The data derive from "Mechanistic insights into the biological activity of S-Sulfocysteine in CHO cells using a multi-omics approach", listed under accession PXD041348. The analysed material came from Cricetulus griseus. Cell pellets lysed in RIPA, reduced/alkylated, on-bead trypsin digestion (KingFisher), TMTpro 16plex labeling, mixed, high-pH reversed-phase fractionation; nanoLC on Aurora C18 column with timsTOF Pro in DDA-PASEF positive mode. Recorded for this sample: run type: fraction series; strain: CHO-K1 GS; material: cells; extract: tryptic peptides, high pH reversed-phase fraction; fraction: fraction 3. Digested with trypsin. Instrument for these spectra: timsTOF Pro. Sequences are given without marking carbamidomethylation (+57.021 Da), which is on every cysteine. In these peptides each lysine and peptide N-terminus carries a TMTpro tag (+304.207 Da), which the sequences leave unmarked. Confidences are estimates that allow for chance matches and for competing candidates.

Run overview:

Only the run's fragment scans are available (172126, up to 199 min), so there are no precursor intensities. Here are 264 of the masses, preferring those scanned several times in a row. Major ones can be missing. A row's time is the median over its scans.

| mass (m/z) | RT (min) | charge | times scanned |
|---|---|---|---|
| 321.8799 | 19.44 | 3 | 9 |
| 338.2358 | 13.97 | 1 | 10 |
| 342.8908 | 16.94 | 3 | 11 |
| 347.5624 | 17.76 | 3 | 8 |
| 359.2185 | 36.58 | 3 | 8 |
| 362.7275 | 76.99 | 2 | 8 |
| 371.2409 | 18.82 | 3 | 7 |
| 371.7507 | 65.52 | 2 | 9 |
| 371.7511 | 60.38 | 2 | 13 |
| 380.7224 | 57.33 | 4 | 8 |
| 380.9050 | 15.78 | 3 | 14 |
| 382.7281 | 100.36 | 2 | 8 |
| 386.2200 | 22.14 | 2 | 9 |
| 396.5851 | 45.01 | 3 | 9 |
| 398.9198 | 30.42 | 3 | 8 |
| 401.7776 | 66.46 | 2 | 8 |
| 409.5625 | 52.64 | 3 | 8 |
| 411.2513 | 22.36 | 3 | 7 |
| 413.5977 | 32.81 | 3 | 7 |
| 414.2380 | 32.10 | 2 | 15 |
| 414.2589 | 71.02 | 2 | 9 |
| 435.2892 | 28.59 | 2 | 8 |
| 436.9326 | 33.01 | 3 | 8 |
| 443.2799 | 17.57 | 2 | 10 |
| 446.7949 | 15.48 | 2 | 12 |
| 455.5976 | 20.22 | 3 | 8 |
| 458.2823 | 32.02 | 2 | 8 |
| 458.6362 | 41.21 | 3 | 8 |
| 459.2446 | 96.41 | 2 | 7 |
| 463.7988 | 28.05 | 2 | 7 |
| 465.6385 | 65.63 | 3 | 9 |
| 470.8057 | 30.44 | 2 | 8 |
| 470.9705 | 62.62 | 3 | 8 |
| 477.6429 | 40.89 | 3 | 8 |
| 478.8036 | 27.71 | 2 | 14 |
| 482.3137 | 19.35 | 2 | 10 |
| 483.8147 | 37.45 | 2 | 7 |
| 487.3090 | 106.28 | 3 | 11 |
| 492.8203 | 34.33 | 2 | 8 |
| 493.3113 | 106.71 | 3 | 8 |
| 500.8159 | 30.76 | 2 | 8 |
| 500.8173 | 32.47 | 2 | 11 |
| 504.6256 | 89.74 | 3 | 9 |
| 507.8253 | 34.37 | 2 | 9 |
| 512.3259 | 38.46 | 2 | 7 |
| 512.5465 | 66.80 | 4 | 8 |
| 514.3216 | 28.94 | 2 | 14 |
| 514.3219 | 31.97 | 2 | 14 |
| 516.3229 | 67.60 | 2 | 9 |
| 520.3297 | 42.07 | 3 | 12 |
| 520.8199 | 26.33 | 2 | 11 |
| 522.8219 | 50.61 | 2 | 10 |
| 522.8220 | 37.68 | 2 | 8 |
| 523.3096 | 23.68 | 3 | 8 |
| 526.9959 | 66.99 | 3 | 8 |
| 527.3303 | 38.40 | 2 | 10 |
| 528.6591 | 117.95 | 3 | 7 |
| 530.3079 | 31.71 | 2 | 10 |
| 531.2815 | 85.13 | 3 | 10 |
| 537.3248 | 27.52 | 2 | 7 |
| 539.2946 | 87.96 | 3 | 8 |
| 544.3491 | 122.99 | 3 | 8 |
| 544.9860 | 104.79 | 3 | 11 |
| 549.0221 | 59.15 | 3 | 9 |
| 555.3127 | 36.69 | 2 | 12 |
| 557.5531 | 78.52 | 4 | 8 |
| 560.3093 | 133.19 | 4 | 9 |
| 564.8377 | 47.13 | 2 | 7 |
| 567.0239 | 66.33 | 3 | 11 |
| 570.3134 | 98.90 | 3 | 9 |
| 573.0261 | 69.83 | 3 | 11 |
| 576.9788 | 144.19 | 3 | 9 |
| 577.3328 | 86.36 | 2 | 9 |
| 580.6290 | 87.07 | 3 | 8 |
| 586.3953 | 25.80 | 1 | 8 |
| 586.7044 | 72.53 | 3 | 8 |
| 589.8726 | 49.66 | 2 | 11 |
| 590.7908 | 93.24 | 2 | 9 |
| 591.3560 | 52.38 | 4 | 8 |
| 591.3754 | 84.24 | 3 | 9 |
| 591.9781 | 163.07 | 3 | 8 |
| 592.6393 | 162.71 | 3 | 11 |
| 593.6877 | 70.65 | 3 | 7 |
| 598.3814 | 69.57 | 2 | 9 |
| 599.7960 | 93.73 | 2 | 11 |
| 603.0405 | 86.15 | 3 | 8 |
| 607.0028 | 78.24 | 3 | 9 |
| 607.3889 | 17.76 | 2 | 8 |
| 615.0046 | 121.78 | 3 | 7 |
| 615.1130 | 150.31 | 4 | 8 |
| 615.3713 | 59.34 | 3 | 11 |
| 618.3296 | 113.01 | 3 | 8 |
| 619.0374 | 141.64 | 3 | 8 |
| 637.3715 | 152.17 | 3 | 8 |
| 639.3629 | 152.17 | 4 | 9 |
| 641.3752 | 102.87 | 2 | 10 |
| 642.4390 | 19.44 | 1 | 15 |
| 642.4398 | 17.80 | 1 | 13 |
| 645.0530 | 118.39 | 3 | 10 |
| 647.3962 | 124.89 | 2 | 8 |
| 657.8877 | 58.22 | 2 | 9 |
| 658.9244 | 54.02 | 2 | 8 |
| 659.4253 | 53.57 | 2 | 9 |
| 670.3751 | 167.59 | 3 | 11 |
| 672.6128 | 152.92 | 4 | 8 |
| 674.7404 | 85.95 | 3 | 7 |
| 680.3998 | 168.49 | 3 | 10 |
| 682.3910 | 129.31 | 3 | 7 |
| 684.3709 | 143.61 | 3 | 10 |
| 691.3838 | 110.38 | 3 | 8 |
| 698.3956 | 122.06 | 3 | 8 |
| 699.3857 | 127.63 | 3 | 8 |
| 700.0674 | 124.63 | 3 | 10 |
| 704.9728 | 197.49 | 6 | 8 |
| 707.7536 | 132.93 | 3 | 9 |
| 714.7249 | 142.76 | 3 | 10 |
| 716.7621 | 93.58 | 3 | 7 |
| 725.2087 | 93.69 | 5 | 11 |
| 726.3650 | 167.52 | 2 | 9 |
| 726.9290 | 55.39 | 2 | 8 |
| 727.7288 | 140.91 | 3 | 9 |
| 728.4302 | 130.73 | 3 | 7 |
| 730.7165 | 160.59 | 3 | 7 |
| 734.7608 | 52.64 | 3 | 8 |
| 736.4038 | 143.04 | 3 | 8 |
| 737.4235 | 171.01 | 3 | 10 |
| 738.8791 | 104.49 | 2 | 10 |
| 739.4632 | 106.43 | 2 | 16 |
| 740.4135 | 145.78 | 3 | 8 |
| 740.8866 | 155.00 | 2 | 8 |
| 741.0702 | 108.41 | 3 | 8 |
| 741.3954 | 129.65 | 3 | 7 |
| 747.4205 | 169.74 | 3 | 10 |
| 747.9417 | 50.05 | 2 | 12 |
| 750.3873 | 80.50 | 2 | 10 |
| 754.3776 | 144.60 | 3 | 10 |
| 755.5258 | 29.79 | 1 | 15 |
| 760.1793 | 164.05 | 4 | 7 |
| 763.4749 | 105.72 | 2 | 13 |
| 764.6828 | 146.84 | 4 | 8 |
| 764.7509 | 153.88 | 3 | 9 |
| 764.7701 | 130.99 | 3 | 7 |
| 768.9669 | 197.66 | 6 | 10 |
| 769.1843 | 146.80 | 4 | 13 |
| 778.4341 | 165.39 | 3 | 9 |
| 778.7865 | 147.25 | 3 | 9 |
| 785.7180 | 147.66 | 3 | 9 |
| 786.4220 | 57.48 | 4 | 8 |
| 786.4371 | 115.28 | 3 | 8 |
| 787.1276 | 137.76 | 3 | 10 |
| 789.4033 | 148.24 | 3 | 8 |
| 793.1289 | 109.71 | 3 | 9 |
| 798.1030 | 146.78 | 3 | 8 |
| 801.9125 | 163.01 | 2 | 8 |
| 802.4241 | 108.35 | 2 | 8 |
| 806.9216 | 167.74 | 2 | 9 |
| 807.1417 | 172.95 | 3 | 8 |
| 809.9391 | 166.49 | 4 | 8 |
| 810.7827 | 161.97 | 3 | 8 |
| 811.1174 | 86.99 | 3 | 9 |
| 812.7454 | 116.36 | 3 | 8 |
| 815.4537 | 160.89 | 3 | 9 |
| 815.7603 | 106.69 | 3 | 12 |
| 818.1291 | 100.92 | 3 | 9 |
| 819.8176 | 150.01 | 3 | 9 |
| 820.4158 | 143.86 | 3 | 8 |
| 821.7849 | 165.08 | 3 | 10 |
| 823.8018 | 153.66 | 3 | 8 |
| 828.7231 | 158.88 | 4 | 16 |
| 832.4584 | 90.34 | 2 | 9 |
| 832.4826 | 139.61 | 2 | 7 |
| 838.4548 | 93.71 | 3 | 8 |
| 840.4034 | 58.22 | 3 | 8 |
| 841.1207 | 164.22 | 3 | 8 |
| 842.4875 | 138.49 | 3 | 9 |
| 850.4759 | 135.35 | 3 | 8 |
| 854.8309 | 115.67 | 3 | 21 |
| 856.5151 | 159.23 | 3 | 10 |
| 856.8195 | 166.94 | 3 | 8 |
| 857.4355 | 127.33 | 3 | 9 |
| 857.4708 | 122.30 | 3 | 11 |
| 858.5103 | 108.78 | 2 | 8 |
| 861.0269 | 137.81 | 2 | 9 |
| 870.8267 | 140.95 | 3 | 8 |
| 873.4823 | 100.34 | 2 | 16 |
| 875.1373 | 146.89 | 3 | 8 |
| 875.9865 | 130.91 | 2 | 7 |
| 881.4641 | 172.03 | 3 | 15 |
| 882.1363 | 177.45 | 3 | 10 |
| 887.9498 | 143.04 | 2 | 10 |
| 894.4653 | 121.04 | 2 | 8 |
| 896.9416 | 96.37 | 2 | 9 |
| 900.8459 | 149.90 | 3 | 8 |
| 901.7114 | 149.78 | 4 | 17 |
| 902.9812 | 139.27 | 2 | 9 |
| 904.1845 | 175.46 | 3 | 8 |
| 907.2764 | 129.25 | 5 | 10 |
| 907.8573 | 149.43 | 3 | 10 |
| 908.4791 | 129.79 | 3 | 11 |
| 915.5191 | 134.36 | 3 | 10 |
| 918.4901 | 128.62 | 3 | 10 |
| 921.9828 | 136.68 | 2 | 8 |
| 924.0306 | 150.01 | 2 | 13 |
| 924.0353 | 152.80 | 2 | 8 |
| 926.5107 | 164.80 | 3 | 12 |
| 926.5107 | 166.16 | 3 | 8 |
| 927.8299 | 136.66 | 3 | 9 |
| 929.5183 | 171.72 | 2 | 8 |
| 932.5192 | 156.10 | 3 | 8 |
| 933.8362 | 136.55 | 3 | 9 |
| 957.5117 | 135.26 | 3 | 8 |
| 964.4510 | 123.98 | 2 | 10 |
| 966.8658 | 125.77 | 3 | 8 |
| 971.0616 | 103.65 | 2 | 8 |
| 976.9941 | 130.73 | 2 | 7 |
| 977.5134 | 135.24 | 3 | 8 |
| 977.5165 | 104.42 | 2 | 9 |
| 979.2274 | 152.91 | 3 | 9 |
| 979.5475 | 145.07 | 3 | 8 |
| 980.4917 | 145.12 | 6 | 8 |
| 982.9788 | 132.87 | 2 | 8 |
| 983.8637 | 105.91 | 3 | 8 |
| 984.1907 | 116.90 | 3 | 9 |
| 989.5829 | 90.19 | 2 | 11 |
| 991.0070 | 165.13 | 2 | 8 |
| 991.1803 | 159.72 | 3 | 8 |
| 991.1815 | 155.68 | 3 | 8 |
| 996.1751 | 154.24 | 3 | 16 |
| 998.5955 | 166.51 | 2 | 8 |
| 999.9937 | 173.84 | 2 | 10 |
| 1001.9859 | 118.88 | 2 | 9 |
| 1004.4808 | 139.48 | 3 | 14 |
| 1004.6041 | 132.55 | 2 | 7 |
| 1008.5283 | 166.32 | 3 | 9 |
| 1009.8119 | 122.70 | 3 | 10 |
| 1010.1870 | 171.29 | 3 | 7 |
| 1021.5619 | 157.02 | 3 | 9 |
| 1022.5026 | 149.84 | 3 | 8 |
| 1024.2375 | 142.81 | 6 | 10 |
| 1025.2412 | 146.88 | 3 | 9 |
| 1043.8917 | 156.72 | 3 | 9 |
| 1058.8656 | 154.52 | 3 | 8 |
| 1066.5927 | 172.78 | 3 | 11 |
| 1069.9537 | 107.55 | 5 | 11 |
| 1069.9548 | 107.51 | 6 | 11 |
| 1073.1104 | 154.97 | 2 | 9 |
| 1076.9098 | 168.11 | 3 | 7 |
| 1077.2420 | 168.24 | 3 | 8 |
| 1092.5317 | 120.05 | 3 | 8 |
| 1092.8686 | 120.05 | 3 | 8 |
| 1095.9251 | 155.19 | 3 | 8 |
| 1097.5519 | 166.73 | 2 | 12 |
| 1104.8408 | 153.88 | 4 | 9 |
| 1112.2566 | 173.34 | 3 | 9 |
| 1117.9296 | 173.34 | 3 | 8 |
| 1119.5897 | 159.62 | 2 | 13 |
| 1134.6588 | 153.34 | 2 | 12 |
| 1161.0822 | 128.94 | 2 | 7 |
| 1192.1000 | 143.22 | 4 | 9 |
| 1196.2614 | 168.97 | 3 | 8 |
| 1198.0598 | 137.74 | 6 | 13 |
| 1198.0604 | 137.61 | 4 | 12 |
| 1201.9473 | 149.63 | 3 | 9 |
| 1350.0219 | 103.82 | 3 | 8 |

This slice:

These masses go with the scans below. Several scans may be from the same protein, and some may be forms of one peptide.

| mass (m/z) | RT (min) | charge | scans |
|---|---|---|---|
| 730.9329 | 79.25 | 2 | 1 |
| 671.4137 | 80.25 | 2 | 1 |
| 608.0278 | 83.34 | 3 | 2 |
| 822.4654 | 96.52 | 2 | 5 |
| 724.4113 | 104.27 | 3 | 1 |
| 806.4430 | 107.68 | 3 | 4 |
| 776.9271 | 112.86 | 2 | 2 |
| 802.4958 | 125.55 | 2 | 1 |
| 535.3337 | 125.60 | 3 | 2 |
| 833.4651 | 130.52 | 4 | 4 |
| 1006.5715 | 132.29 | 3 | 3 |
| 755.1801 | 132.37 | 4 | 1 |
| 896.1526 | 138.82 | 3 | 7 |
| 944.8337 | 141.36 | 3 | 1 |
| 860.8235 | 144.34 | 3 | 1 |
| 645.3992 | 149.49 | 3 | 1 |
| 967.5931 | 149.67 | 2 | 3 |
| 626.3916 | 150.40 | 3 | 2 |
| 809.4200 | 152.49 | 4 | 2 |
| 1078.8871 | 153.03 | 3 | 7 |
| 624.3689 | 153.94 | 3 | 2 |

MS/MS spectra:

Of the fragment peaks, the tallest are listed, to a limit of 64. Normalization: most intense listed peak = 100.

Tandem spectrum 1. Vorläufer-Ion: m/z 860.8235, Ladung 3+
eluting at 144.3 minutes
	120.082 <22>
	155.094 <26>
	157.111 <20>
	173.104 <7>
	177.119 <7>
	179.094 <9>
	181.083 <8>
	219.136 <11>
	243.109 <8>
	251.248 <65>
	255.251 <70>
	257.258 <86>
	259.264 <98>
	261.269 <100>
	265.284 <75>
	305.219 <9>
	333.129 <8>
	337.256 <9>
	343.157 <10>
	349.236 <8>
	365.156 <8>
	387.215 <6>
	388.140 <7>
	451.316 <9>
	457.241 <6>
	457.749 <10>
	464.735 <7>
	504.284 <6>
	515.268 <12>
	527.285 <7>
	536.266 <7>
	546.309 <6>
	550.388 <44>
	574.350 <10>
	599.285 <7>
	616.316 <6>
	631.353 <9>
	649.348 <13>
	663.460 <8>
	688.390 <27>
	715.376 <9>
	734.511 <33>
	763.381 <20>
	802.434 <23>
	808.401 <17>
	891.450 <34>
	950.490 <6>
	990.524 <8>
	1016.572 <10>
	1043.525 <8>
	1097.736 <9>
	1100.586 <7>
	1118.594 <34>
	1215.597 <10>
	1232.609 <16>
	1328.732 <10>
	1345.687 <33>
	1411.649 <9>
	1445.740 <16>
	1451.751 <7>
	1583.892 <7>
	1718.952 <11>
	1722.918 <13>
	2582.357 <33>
Sequence: AESGNQVQNITDATLAIVK (prob. 99%)
From: Acylglycerol kinase, mitochondrial (Agk, G3HGK7)
Fragment assignments: 451.316: y(1), 550.388: y(2), 663.460: y(3), 734.511: y(4), 649.348: b(4), 763.381: b(5), 891.450: b(6), 990.524: b(7), 1118.594: b(8), 1232.609: b(9), 1345.687: b(10), 1100.586: b(8)-H2O, 1215.597: b(9)-NH3, 457.241: internal QNIT

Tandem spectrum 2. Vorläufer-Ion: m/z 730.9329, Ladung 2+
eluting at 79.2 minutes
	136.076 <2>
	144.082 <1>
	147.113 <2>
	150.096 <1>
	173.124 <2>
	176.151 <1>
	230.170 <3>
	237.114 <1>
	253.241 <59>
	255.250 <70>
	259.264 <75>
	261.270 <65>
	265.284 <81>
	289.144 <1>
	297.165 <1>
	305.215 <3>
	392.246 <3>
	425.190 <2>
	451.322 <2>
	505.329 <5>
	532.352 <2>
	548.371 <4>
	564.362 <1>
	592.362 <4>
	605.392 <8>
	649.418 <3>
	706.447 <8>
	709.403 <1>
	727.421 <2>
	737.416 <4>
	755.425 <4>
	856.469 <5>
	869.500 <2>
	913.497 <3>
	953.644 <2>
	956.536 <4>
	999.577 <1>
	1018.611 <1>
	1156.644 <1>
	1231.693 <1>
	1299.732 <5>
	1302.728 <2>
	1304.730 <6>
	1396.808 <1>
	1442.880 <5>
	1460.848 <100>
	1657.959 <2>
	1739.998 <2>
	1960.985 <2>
Sequence: SISYTGPK (prob. 90%)
From: Acylglycerol kinase, mitochondrial (Agk, G3HGK7)
Fragment assignments: 451.322: y(1), 548.371: y(2), 605.392: y(3), 706.447: y(4), 869.500: y(5), 956.536: y(6), 392.246: b(1), 505.329: b(2), 592.362: b(3), 755.425: b(4), 856.469: b(5), 913.497: b(6), 737.416: b(4)-H2O, 564.362: a(3), 136.076: imm Y, 305.215: intact tag

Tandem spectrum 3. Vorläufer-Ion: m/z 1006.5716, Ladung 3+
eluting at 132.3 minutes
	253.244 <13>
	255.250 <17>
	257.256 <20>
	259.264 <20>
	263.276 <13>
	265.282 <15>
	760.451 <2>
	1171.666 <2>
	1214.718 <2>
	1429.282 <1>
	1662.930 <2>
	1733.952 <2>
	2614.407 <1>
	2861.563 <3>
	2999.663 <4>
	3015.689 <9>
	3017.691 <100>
Sequence: VINEPTAAALAYGLDKSEDK (prob. 90%)
From: Stress-70 protein, mitochondrial (HSPA9, O35501)
Fragment assignments: 1214.718: y(5), 1662.930: y(9), 1733.952: y(10), 2614.407: y(19), 760.451: b(4), 1171.666: b(9), 3017.691: precursor

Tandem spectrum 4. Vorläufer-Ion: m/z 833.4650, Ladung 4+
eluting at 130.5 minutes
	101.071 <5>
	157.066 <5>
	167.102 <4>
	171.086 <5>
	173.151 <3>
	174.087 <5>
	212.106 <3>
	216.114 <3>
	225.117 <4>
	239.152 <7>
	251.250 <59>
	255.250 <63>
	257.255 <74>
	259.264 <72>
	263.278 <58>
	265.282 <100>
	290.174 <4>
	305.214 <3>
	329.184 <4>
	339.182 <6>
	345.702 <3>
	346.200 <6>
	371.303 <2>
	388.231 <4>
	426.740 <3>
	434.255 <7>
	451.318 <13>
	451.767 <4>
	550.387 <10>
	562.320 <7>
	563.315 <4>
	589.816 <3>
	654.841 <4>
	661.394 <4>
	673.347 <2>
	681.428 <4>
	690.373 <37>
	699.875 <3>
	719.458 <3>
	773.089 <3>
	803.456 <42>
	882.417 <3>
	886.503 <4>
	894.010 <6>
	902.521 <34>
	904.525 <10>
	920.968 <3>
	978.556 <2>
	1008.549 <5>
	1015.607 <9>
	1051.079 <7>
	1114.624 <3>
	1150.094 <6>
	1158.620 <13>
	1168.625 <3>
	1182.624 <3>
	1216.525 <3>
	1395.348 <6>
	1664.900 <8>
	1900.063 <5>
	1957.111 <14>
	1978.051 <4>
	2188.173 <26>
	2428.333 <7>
Sequence: EQQIVIQSSGGLSKDDIENMVK (prob. 99%)
From: Stress-70 protein, mitochondrial (HSPA9, O35501)
Fragment assignments: 451.318: y(1), 550.387: y(2), 681.428: y(3), 1900.063: y(11), 1957.111: y(12), 1051.079: y(14)++, 2188.173: y(15), 1158.620: y(16)++, 434.255: b(1), 562.320: b(2), 690.373: b(3), 803.456: b(4), 902.521: b(5), 1015.607: b(6), 1150.094: y(16)-NH3++, 673.347: b(3)-NH3, 329.184: internal IQS, 101.071: imm Q, 305.214: intact tag

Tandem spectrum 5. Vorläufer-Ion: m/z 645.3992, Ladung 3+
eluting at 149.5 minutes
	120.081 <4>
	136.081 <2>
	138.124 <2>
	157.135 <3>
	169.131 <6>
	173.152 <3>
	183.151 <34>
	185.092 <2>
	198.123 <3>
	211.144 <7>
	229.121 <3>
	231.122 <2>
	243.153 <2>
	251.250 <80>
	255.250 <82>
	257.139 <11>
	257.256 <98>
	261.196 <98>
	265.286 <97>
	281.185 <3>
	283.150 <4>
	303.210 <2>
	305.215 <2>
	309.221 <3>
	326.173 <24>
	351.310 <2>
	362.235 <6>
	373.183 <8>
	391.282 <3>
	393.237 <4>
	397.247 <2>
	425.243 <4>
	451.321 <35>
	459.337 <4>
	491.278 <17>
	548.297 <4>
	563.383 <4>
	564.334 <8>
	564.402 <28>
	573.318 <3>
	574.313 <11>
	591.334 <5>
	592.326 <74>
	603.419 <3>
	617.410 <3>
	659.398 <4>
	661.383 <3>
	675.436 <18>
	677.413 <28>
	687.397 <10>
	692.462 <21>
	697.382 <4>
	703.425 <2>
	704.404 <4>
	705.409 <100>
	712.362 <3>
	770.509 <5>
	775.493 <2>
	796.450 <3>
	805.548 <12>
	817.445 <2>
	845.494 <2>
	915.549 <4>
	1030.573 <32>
Sequence: GETIPLDVLQIK (prob. 99%)
From: Acylglycerol kinase, mitochondrial (Agk, G3HGK7)
Fragment assignments: 451.321: y(1), 564.402: y(2), 692.462: y(3), 805.548: y(4), 362.235: b(1), 491.278: b(2), 592.326: b(3), 705.409: b(4), 915.549: b(6), 1030.573: b(7), 675.436: y(3)-NH3, 574.313: b(3)-H2O, 687.397: b(4)-H2O, 564.334: a(3), 677.413: a(4), 326.173: internal PLD, 305.215: intact tag

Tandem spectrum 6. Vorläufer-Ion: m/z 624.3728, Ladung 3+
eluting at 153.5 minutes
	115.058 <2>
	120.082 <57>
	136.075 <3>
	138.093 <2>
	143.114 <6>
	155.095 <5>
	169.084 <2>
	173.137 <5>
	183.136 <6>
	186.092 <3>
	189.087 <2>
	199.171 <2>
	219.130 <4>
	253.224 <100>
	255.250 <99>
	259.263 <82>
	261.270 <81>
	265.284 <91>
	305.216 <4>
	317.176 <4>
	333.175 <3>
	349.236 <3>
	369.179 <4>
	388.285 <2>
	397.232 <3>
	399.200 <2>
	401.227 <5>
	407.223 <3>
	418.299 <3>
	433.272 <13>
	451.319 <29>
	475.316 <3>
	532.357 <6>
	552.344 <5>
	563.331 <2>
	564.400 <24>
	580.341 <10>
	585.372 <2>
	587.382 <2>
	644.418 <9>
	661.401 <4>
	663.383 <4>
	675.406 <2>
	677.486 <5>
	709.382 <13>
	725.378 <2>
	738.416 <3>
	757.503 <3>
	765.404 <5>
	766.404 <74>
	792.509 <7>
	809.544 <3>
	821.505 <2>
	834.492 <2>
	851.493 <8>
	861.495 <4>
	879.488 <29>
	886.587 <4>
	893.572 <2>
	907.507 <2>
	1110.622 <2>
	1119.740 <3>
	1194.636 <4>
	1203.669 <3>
Sequence: QFEGIVTDLIK (prob. 99%)
From: Stress-70 protein, mitochondrial (HSPA9, O35501)
Fragment assignments: 451.319: y(1), 564.400: y(2), 677.486: y(3), 792.509: y(4), 433.272: b(1), 580.341: b(2), 709.382: b(3), 766.404: b(4), 879.488: b(5), 1194.636: b(8), 552.344: a(2), 851.493: a(5), 120.082: imm F, 305.216: intact tag

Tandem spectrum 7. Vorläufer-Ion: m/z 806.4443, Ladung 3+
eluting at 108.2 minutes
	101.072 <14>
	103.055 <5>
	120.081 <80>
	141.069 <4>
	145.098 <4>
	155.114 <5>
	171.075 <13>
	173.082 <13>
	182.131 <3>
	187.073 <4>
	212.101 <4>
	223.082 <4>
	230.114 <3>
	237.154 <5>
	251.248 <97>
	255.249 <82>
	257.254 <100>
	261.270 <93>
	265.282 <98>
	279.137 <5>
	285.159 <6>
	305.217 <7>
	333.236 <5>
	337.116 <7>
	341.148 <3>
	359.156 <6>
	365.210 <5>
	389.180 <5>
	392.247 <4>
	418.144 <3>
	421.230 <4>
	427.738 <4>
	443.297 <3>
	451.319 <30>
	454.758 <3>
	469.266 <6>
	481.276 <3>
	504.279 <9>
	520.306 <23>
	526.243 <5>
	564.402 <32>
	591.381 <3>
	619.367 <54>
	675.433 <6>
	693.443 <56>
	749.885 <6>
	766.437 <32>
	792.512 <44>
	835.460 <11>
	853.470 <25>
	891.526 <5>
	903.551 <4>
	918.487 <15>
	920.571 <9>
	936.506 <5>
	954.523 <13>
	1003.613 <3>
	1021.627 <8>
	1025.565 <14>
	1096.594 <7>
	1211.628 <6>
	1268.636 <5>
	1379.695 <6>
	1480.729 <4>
Sequence: SQVFSTAADGQTQVEIK (prob. 99%)
From: Stress-70 protein, mitochondrial (HSPA9, O35501)
Fragment assignments: 451.319: y(1), 564.402: y(2), 693.443: y(3), 792.512: y(4), 920.571: y(5), 1021.627: y(6), 392.247: b(1), 520.306: b(2), 619.367: b(3), 766.437: b(4), 853.470: b(5), 954.523: b(6), 1025.565: b(7), 1096.594: b(8), 1211.628: b(9), 1268.636: b(10), 675.433: y(3)-H2O, 903.551: y(5)-NH3, 1003.613: y(6)-H2O, 835.460: b(5)-H2O, 936.506: b(6)-H2O, 1379.695: b(11)-NH3, 1480.729: b(12)-NH3, 591.381: a(3), 212.101: internal QT-H2O, 230.114: internal QT, 359.156: internal TAAD, 101.072: imm Q, 120.081: imm F

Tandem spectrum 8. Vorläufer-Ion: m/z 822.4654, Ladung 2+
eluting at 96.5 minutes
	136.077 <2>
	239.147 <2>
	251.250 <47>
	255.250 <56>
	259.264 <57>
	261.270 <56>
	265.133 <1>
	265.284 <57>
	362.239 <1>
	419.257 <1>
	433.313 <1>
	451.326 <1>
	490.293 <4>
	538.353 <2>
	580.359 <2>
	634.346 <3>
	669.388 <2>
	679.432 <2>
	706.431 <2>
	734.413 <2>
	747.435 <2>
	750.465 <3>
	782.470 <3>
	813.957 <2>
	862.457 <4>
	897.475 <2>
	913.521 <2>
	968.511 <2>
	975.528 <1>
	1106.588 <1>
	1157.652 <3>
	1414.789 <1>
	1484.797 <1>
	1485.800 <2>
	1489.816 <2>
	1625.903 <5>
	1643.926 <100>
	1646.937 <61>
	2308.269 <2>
Sequence: NSQLDLMSK (prob. 90%)
From: Acylglycerol kinase, mitochondrial (Agk, G3HGK7)
Fragment assignments: 451.326: y(1), 538.353: y(2), 669.388: y(3), 782.470: y(4), 419.257: b(1), 634.346: b(3), 747.435: b(4), 862.457: b(5), 975.528: b(6), 1106.588: b(7), 813.957: precursor-NH3++, 1643.926: precursor

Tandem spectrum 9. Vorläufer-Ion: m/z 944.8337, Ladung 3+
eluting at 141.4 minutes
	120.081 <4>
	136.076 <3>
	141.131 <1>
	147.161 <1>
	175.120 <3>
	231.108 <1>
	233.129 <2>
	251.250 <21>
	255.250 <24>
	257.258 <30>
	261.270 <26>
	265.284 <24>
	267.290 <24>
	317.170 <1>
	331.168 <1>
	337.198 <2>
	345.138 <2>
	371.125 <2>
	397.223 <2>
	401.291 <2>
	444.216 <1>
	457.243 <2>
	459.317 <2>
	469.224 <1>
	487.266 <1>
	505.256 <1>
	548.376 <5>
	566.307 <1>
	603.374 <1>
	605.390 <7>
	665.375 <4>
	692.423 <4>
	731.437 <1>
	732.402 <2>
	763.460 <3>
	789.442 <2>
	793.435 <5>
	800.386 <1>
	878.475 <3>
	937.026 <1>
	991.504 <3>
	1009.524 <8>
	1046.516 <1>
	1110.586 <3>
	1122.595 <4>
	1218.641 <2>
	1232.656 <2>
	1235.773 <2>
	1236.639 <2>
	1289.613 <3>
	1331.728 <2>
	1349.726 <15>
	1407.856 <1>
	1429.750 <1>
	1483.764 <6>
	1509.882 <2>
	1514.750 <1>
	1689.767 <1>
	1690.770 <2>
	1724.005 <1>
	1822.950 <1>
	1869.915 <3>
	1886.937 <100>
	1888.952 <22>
Sequence: SSSVQTDINLPYLTMDASGPK (prob. 99%)
From: Stress-70 protein, mitochondrial (HSPA9, O35501)
Fragment assignments: 548.376: y(2), 605.390: y(3), 692.423: y(4), 763.460: y(5), 878.475: y(6), 1110.586: y(8), 1483.764: y(11), 566.307: b(3), 665.375: b(4), 793.435: b(5), 1009.524: b(7), 1122.595: b(8), 1236.639: b(9), 1349.726: b(10), 991.504: b(7)-H2O, 1218.641: b(9)-H2O, 1331.728: b(10)-H2O, 1429.750: b(11)-NH3, 136.076: imm Y

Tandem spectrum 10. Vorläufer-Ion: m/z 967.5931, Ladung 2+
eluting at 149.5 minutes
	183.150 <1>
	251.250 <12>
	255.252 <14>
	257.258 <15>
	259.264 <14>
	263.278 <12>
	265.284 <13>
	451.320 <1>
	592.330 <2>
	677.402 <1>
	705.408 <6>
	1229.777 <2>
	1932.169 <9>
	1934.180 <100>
The same neutral mass as scan 5, in a different charge state and at about the same time. Shared peaks include that scan's b(3), b(4) and y(1).
Sequence: GETIPLDVLQIK (prob. 90%)
From: Acylglycerol kinase, mitochondrial (Agk, G3HGK7)
Fragment assignments: 451.320: y(1), 1229.777: y(8), 592.330: b(3), 705.408: b(4), 1934.180: precursor

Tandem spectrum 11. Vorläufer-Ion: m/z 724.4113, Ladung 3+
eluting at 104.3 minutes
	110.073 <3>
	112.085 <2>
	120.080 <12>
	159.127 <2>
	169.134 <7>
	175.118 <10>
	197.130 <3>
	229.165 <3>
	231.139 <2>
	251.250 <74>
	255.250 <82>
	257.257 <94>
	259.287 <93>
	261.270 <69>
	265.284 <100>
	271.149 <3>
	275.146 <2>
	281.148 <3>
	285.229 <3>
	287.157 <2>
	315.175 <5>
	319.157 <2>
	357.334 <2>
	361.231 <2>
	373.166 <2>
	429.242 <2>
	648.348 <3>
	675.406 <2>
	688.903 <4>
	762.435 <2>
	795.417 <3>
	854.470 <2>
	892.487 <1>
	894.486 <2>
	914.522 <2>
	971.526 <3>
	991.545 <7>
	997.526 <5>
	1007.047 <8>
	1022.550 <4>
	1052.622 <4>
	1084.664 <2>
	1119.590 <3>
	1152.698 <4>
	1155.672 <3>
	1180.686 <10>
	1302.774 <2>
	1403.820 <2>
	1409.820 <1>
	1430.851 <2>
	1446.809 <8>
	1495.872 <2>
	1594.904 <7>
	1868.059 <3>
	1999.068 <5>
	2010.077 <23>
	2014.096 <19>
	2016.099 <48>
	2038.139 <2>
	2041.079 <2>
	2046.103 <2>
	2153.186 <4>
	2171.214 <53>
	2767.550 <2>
Sequence: GEKEQPVFAMTGLR (prob. 90%)
From: Acylglycerol kinase, mitochondrial (Agk, G3HGK7)
Fragment assignments: 175.118: y(1), 648.348: y(6), 795.417: y(7), 894.486: y(8), 991.545: y(9), 1119.590: y(10), 1052.622: b(4), 1180.686: b(5), 688.903: b(7)++, 762.435: b(8)++, 1594.904: b(9), 429.242: y(4)-NH3, 854.470: b(10)-H2O++, 2171.214: precursor, 112.085: imm R-NH3, 120.080: imm F

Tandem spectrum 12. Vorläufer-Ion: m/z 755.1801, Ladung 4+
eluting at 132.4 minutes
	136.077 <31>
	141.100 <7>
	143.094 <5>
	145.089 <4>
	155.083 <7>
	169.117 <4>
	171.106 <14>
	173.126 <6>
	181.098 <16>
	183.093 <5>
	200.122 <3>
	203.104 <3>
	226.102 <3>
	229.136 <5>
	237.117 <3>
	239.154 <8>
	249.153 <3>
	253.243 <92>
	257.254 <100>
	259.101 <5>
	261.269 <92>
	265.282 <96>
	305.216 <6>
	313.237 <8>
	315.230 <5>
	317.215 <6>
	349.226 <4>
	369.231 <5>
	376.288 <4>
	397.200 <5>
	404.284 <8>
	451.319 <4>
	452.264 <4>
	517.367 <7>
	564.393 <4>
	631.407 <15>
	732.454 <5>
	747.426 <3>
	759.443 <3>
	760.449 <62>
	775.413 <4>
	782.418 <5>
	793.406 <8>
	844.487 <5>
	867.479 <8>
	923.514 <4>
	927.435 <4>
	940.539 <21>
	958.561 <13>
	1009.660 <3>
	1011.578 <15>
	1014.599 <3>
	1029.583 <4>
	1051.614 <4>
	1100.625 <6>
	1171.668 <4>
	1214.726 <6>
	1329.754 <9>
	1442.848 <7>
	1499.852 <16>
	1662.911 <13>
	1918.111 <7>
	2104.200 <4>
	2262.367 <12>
The same neutral mass as scan 3, in a different charge state and at about the same time. Recurring here: scan 3's b(4), b(9), y(5) and y(9).
Sequence: VINEPTAAALAYGLDKSEDK (prob. 99%)
From: Stress-70 protein, mitochondrial (HSPA9, O35501)
Fragment assignments: 451.319: y(1), 782.418: y(4), 1214.726: y(5), 1329.754: y(6), 1442.848: y(7), 1499.852: y(8), 1662.911: y(9), 867.479: y(10)++, 1918.111: y(12), 404.284: b(1), 517.367: b(2), 631.407: b(3), 760.449: b(4), 958.561: b(6), 1029.583: b(7), 1100.625: b(8), 1171.668: b(9), 940.539: b(6)-H2O, 1011.578: b(7)-H2O, 376.288: a(1), 732.454: a(4), 136.077: imm Y, 305.216: intact tag

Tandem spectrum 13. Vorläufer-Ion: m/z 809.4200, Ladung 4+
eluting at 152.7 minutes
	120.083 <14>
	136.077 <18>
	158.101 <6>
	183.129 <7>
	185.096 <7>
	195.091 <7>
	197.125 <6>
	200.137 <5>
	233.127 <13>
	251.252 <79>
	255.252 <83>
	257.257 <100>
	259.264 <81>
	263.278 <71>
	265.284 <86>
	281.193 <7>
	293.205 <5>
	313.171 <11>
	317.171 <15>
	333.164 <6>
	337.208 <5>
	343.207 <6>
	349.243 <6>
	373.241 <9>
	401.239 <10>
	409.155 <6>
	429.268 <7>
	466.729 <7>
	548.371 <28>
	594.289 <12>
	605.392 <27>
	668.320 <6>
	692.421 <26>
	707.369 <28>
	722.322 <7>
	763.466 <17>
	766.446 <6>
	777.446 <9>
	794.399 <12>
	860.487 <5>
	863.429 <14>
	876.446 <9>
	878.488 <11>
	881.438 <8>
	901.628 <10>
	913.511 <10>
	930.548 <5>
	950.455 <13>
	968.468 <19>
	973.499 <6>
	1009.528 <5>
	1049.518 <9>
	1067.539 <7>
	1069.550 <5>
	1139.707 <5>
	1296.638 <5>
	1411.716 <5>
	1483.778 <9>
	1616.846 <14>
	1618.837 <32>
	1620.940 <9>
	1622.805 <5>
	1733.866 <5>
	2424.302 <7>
Relative to scan 9, the neutral mass is about 402.17 Da heavier. Recurring here: that scan's y(2), y(3), y(4), y(5), y(6) and y(11). Shifted by that mass: scan 9's b(3) to 968.468 (b(6) here), b(4) to 1067.539 (b(7) here).
Sequence: CELSSSVQTDINLPYLTMDASGPK (prob. 99%)
From: Stress-70 protein, mitochondrial (HSPA9, O35501)
Fragment assignments: 548.371: y(2), 605.392: y(3), 692.421: y(4), 763.466: y(5), 878.488: y(6), 1009.528: y(7), 1483.778: y(11), 594.289: b(2), 707.369: b(3), 794.399: b(4), 881.438: b(5), 968.468: b(6), 1067.539: b(7), 1296.638: b(9), 860.487: y(6)-H2O, 863.429: b(5)-H2O, 950.455: b(6)-H2O, 1049.518: b(7)-H2O, 1733.866: b(13)-H2O, 136.077: imm Y

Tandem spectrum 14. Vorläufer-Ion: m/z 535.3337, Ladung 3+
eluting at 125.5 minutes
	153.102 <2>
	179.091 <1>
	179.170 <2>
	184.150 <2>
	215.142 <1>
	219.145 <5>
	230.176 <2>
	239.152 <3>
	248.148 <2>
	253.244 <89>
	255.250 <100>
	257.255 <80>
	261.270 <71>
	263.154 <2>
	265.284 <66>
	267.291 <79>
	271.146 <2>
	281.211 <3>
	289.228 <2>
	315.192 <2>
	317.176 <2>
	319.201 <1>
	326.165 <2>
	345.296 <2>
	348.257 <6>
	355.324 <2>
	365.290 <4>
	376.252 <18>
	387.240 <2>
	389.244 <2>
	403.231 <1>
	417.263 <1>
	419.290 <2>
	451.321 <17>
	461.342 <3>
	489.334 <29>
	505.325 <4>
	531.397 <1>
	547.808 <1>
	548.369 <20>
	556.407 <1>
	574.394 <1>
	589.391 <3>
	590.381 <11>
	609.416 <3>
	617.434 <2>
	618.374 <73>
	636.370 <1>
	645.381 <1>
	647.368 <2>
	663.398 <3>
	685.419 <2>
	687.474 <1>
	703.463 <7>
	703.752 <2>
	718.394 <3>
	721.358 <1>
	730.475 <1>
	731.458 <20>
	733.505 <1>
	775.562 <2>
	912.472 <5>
Sequence: AIELPIDPK (prob. 99%)
From: Heterogeneous nuclear ribonucleoprotein A/B (I79_004352, G3H2E2)
Fragment assignments: 451.321: y(1), 548.369: y(2), 663.398: y(3), 376.252: b(1), 489.334: b(2), 618.374: b(3), 731.458: b(4), 645.381: y(3)-H2O, 348.257: a(1), 461.342: a(2), 590.381: a(3), 703.463: a(4)

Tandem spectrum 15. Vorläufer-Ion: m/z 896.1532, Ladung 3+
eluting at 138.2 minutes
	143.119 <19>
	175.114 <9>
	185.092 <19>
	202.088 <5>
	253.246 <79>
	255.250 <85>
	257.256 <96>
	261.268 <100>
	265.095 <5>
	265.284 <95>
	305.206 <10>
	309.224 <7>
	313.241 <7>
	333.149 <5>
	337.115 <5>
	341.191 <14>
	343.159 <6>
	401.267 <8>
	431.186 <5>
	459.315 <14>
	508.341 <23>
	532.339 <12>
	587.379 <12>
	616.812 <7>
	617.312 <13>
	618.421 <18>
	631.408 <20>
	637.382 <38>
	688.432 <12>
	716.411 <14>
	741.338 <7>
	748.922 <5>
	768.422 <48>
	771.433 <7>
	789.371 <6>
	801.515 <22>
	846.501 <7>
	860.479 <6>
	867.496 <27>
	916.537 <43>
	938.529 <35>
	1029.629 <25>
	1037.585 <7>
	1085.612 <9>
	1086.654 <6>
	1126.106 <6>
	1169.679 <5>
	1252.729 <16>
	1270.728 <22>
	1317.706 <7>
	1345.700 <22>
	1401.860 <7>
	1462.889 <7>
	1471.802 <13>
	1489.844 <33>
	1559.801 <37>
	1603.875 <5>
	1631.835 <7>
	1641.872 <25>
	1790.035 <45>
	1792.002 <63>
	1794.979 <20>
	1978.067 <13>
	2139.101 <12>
Sequence: GAVVGIDLGTTNSCVAVMEGK (prob. 99%)
From: Stress-70 protein, mitochondrial (HSPA9, O35501)
Fragment assignments: 508.341: y(2), 637.382: y(3), 768.422: y(4), 867.496: y(5), 938.529: y(6), 1037.585: y(7), 532.339: b(3), 631.408: b(4), 688.432: b(5), 801.515: b(6), 916.537: b(7), 1029.629: b(8), 1086.654: b(9), 1489.844: b(13), 1169.679: b(10)-H2O, 1270.728: b(11)-H2O, 1471.802: b(13)-H2O, 1631.835: b(14)-H2O

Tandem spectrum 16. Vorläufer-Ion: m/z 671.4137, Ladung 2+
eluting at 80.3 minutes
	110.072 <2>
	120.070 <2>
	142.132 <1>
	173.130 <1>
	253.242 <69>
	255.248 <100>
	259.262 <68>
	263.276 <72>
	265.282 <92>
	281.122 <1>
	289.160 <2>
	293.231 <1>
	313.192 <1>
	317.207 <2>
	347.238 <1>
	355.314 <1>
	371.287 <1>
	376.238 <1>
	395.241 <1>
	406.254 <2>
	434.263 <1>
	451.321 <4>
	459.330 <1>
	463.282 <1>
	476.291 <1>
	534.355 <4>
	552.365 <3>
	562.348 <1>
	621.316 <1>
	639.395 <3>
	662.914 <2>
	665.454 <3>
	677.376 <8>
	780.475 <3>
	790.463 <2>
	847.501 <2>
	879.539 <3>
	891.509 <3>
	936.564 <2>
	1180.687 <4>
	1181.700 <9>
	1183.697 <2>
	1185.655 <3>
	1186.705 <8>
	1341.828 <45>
Sequence: TGVDLTK (prob. 90%)
From: Stress-70 protein, mitochondrial (HSPA9, O35501)
Fragment assignments: 451.321: y(1), 552.365: y(2), 665.454: y(3), 780.475: y(4), 879.539: y(5), 936.564: y(6), 406.254: b(1), 463.282: b(2), 562.348: b(3), 677.376: b(4), 790.463: b(5), 891.509: b(6), 534.355: a(3)

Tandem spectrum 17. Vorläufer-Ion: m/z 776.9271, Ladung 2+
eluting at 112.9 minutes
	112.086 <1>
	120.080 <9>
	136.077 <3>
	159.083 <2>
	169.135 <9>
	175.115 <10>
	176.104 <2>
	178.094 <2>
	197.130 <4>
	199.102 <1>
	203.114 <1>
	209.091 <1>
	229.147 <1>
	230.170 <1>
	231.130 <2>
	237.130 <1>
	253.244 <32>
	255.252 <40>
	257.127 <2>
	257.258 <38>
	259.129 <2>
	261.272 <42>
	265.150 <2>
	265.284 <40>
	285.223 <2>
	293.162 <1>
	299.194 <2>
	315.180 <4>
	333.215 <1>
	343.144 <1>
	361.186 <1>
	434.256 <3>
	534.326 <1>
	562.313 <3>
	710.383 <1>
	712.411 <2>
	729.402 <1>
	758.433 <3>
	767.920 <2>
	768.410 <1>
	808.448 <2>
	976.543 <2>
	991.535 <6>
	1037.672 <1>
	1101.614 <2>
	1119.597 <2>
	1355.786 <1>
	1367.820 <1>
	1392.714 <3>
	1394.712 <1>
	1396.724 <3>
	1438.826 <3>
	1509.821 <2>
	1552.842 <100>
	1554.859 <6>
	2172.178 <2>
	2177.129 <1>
Compared with scan 11, the neutral mass is about 618.37 Da lighter. Recurring here: that scan's y(9) and y(10). Shifted by that mass: that scan's b(4) to 434.256 (b(1) here), b(5) to 562.313 (b(2) here), b(9) to 976.543 (b(6) here).
Sequence: EQPVFAMTGLR (prob. 90%)
From: Acylglycerol kinase, mitochondrial (Agk, G3HGK7)
Fragment assignments: 991.535: y(9), 1119.597: y(10), 434.256: b(1), 562.313: b(2), 758.433: b(4), 976.543: b(6), 767.920: precursor-H2O++, 768.410: precursor-NH3++, 1552.842: precursor, 112.086: imm R-NH3, 120.080: imm F

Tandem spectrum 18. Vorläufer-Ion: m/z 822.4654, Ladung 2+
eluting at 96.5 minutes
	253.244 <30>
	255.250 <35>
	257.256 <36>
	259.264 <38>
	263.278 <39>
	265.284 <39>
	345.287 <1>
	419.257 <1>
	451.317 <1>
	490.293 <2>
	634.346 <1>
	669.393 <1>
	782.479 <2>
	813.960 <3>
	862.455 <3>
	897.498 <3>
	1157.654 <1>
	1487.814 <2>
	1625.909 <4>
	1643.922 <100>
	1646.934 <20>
Same precursor as scan 8 and at about the same time. The peaks in common include scan 8's b(1), b(3), b(5), y(1), y(3) and y(4).
Sequence: NSQLDLMSK (prob. 90%)
From: Acylglycerol kinase, mitochondrial (Agk, G3HGK7)
Fragment assignments: 451.317: y(1), 669.393: y(3), 782.479: y(4), 897.498: y(5), 419.257: b(1), 634.346: b(3), 862.455: b(5), 813.960: precursor-NH3++, 1643.922: precursor

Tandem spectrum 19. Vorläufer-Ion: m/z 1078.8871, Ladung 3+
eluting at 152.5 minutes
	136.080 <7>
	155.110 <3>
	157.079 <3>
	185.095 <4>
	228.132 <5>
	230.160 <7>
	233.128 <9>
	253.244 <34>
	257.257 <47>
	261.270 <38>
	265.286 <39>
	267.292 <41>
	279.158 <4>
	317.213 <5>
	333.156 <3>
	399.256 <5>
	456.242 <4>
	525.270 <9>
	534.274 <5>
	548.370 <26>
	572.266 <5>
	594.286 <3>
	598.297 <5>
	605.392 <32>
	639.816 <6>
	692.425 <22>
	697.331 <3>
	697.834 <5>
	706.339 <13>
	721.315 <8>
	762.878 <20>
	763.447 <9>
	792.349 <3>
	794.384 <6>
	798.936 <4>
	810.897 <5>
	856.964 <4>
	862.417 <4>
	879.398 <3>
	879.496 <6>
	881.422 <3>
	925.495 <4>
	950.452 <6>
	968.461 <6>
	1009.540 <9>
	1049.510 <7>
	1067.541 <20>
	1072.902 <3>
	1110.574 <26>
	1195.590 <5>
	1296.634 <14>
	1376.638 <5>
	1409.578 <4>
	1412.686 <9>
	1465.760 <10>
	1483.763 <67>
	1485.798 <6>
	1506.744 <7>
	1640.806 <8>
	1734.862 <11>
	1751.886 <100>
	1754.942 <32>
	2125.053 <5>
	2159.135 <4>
Same neutral mass as scan 13, in a different charge state and at about the same time. Shared peaks include scan 13's b(6), b(7), b(9), y(2), y(3), y(4), y(7) and y(11).
Sequence: CELSSSVQTDINLPYLTMDASGPK (prob. 99%)
From: Stress-70 protein, mitochondrial (HSPA9, O35501)
Fragment assignments: 548.370: y(2), 605.392: y(3), 692.425: y(4), 1009.540: y(7), 1110.574: y(8), 1483.763: y(11), 798.936: y(12)++, 594.286: b(2), 881.422: b(5), 968.461: b(6), 1067.541: b(7), 1195.590: b(8), 1296.634: b(9), 1751.886: b(13), 2125.053: b(16), 1465.760: y(11)-H2O, 950.452: b(6)-H2O, 1049.510: b(7)-H2O, 1506.744: b(11)-H2O, 1734.862: b(13)-NH3, 228.132: internal VQ, 456.242: internal DINL, 721.315: internal PYLTMD

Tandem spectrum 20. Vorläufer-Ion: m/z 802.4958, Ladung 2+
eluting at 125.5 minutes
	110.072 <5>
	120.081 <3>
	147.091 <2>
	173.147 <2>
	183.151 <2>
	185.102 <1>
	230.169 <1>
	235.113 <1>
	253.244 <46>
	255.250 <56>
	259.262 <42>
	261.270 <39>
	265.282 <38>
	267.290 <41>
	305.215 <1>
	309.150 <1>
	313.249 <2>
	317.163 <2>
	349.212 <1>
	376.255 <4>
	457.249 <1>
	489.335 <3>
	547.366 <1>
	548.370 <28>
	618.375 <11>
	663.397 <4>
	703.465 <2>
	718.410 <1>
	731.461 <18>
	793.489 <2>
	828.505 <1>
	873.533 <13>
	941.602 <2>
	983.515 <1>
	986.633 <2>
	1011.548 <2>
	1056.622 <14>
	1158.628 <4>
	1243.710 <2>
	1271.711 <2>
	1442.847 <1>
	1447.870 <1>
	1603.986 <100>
Same neutral mass as scan 14, at another charge and at about the same time. Recurring here: that scan's b(1), b(2), b(3), b(4), y(2) and y(3).
Sequence: AIELPIDPK (prob. 99%)
From: Heterogeneous nuclear ribonucleoprotein A/B (I79_004352, G3H2E2)
Fragment assignments: 548.370: y(2), 663.397: y(3), 873.533: y(5), 376.255: b(1), 489.335: b(2), 618.375: b(3), 731.461: b(4), 828.505: b(5), 941.602: b(6), 1056.622: b(7), 703.465: a(4), 793.489: precursor-H2O++, 1603.986: precursor, 305.215: intact tag

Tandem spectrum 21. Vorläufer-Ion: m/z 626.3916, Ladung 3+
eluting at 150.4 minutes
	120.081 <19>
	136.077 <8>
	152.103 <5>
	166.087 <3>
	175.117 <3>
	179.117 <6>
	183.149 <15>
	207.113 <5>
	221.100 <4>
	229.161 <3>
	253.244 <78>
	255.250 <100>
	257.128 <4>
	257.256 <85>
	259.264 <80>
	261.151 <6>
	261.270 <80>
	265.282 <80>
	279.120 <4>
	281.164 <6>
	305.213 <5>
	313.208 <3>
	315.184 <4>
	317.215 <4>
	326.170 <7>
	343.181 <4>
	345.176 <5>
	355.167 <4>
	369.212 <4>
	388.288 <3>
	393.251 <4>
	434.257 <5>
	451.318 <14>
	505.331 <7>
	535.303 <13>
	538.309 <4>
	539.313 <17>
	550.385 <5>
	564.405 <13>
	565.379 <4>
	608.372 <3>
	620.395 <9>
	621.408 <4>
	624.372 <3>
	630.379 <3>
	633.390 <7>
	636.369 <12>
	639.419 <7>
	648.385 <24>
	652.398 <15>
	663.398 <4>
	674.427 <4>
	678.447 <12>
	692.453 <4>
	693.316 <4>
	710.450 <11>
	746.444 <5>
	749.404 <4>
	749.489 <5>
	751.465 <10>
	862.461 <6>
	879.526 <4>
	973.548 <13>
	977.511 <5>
Compared with scan 10, this peptide measures about 57.02 Da lighter. Recurring here: that scan's y(1). Shifted by that mass: that scan's b(3) to 535.303 (b(2) here), b(4) to 648.385 (b(3) here).
Sequence: ETIPLDVLQIK (prob. 85%) or anything else (prob. 15%)
From: Acylglycerol kinase, mitochondrial (Agk, G3HGK7)
Fragment assignments: 451.318: y(1), 564.405: y(2), 692.453: y(3), 434.257: b(1), 535.303: b(2), 648.385: b(3), 973.548: b(6), 630.379: b(3)-H2O, 305.213: intact tag

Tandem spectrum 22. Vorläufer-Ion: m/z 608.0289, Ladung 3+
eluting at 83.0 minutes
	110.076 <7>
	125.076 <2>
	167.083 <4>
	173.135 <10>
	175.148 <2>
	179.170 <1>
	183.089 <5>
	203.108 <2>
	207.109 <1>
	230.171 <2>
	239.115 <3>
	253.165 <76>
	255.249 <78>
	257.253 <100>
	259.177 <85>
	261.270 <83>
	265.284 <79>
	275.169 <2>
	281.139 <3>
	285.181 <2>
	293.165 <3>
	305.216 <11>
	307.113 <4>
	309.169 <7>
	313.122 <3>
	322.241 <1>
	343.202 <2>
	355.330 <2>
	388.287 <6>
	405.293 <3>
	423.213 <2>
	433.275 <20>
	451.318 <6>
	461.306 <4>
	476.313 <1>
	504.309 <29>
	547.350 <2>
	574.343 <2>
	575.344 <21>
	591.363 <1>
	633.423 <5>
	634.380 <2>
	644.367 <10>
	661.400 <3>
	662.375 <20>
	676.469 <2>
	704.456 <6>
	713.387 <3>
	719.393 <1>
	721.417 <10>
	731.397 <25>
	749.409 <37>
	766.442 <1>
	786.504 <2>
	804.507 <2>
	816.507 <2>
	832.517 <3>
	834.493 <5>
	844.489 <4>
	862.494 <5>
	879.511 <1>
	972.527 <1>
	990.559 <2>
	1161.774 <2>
Sequence: QAASSLQQAS(-18.01)LK (prob. 85%) or anything else (prob. 15%)
From: Stress-70 protein, mitochondrial (HSPA9, O35501)
Fragment assignments: 451.318: y(1), 633.423: y(3), 704.456: y(4), 832.517: y(5), 433.275: b(1), 504.309: b(2), 575.344: b(3), 662.375: b(4), 749.409: b(5), 862.494: b(6), 990.559: b(7), 644.367: b(4)-H2O, 731.397: b(5)-H2O, 844.489: b(6)-H2O, 476.313: a(2), 547.350: a(3), 634.380: a(4), 721.417: a(5), 834.493: a(6), 305.216: intact tag

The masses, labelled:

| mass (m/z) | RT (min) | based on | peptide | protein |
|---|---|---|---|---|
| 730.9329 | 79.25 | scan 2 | SISYTGPK | Agk |
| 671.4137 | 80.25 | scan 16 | TGVDLTK | HSPA9 |
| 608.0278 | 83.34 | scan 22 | QAASSLQQAS(-18.01)LK | HSPA9 |
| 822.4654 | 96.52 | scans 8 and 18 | NSQLDLMSK | Agk |
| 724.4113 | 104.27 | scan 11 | GEKEQPVFAMTGLR | Agk |
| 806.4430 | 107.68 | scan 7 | SQVFSTAADGQTQVEIK | HSPA9 |
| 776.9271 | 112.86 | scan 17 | EQPVFAMTGLR | Agk |
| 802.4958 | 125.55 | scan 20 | AIELPIDPK | Heterogeneous nuclear ribonucleoprotein A/B (G3H2E2) |
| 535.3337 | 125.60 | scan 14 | AIELPIDPK | Heterogeneous nuclear ribonucleoprotein A/B (G3H2E2) |
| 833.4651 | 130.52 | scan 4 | EQQIVIQSSGGLSKDDIENMVK | HSPA9 |
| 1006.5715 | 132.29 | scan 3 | VINEPTAAALAYGLDKSEDK | HSPA9 |
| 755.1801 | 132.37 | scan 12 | VINEPTAAALAYGLDKSEDK | HSPA9 |
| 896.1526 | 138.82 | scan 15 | GAVVGIDLGTTNSCVAVMEGK | HSPA9 |
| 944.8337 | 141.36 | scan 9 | SSSVQTDINLPYLTMDASGPK | HSPA9 |
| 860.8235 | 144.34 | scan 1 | AESGNQVQNITDATLAIVK | Agk |
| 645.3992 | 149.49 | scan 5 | GETIPLDVLQIK | Agk |
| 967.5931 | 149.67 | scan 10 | GETIPLDVLQIK | Agk |
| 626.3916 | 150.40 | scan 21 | ETIPLDVLQIK | Agk |
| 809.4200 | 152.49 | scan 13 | CELSSSVQTDINLPYLTMDASGPK | HSPA9 |
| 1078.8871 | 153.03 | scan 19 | CELSSSVQTDINLPYLTMDASGPK | HSPA9 |
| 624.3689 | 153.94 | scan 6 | QFEGIVTDLIK | HSPA9 |

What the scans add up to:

- Scans 1, 2, 5, 8, 10, 11, 17, 18 and 21: 7 peptides of Acylglycerol kinase, mitochondrial (Agk, G3HGK7). These scans cover residues 166-210, 251-258 and 318-326 of its 421 residues.
- Scans 3, 4, 6, 7, 9, 12, 13, 15, 16, 19 and 22: 9 peptides of Stress-70 protein, mitochondrial (HSPA9, O35501). These scans cover residues 53-73, 219-238, 294-300, 317-340, 350-360, 469-485, 542-563 and 635-646 of its 679 residues.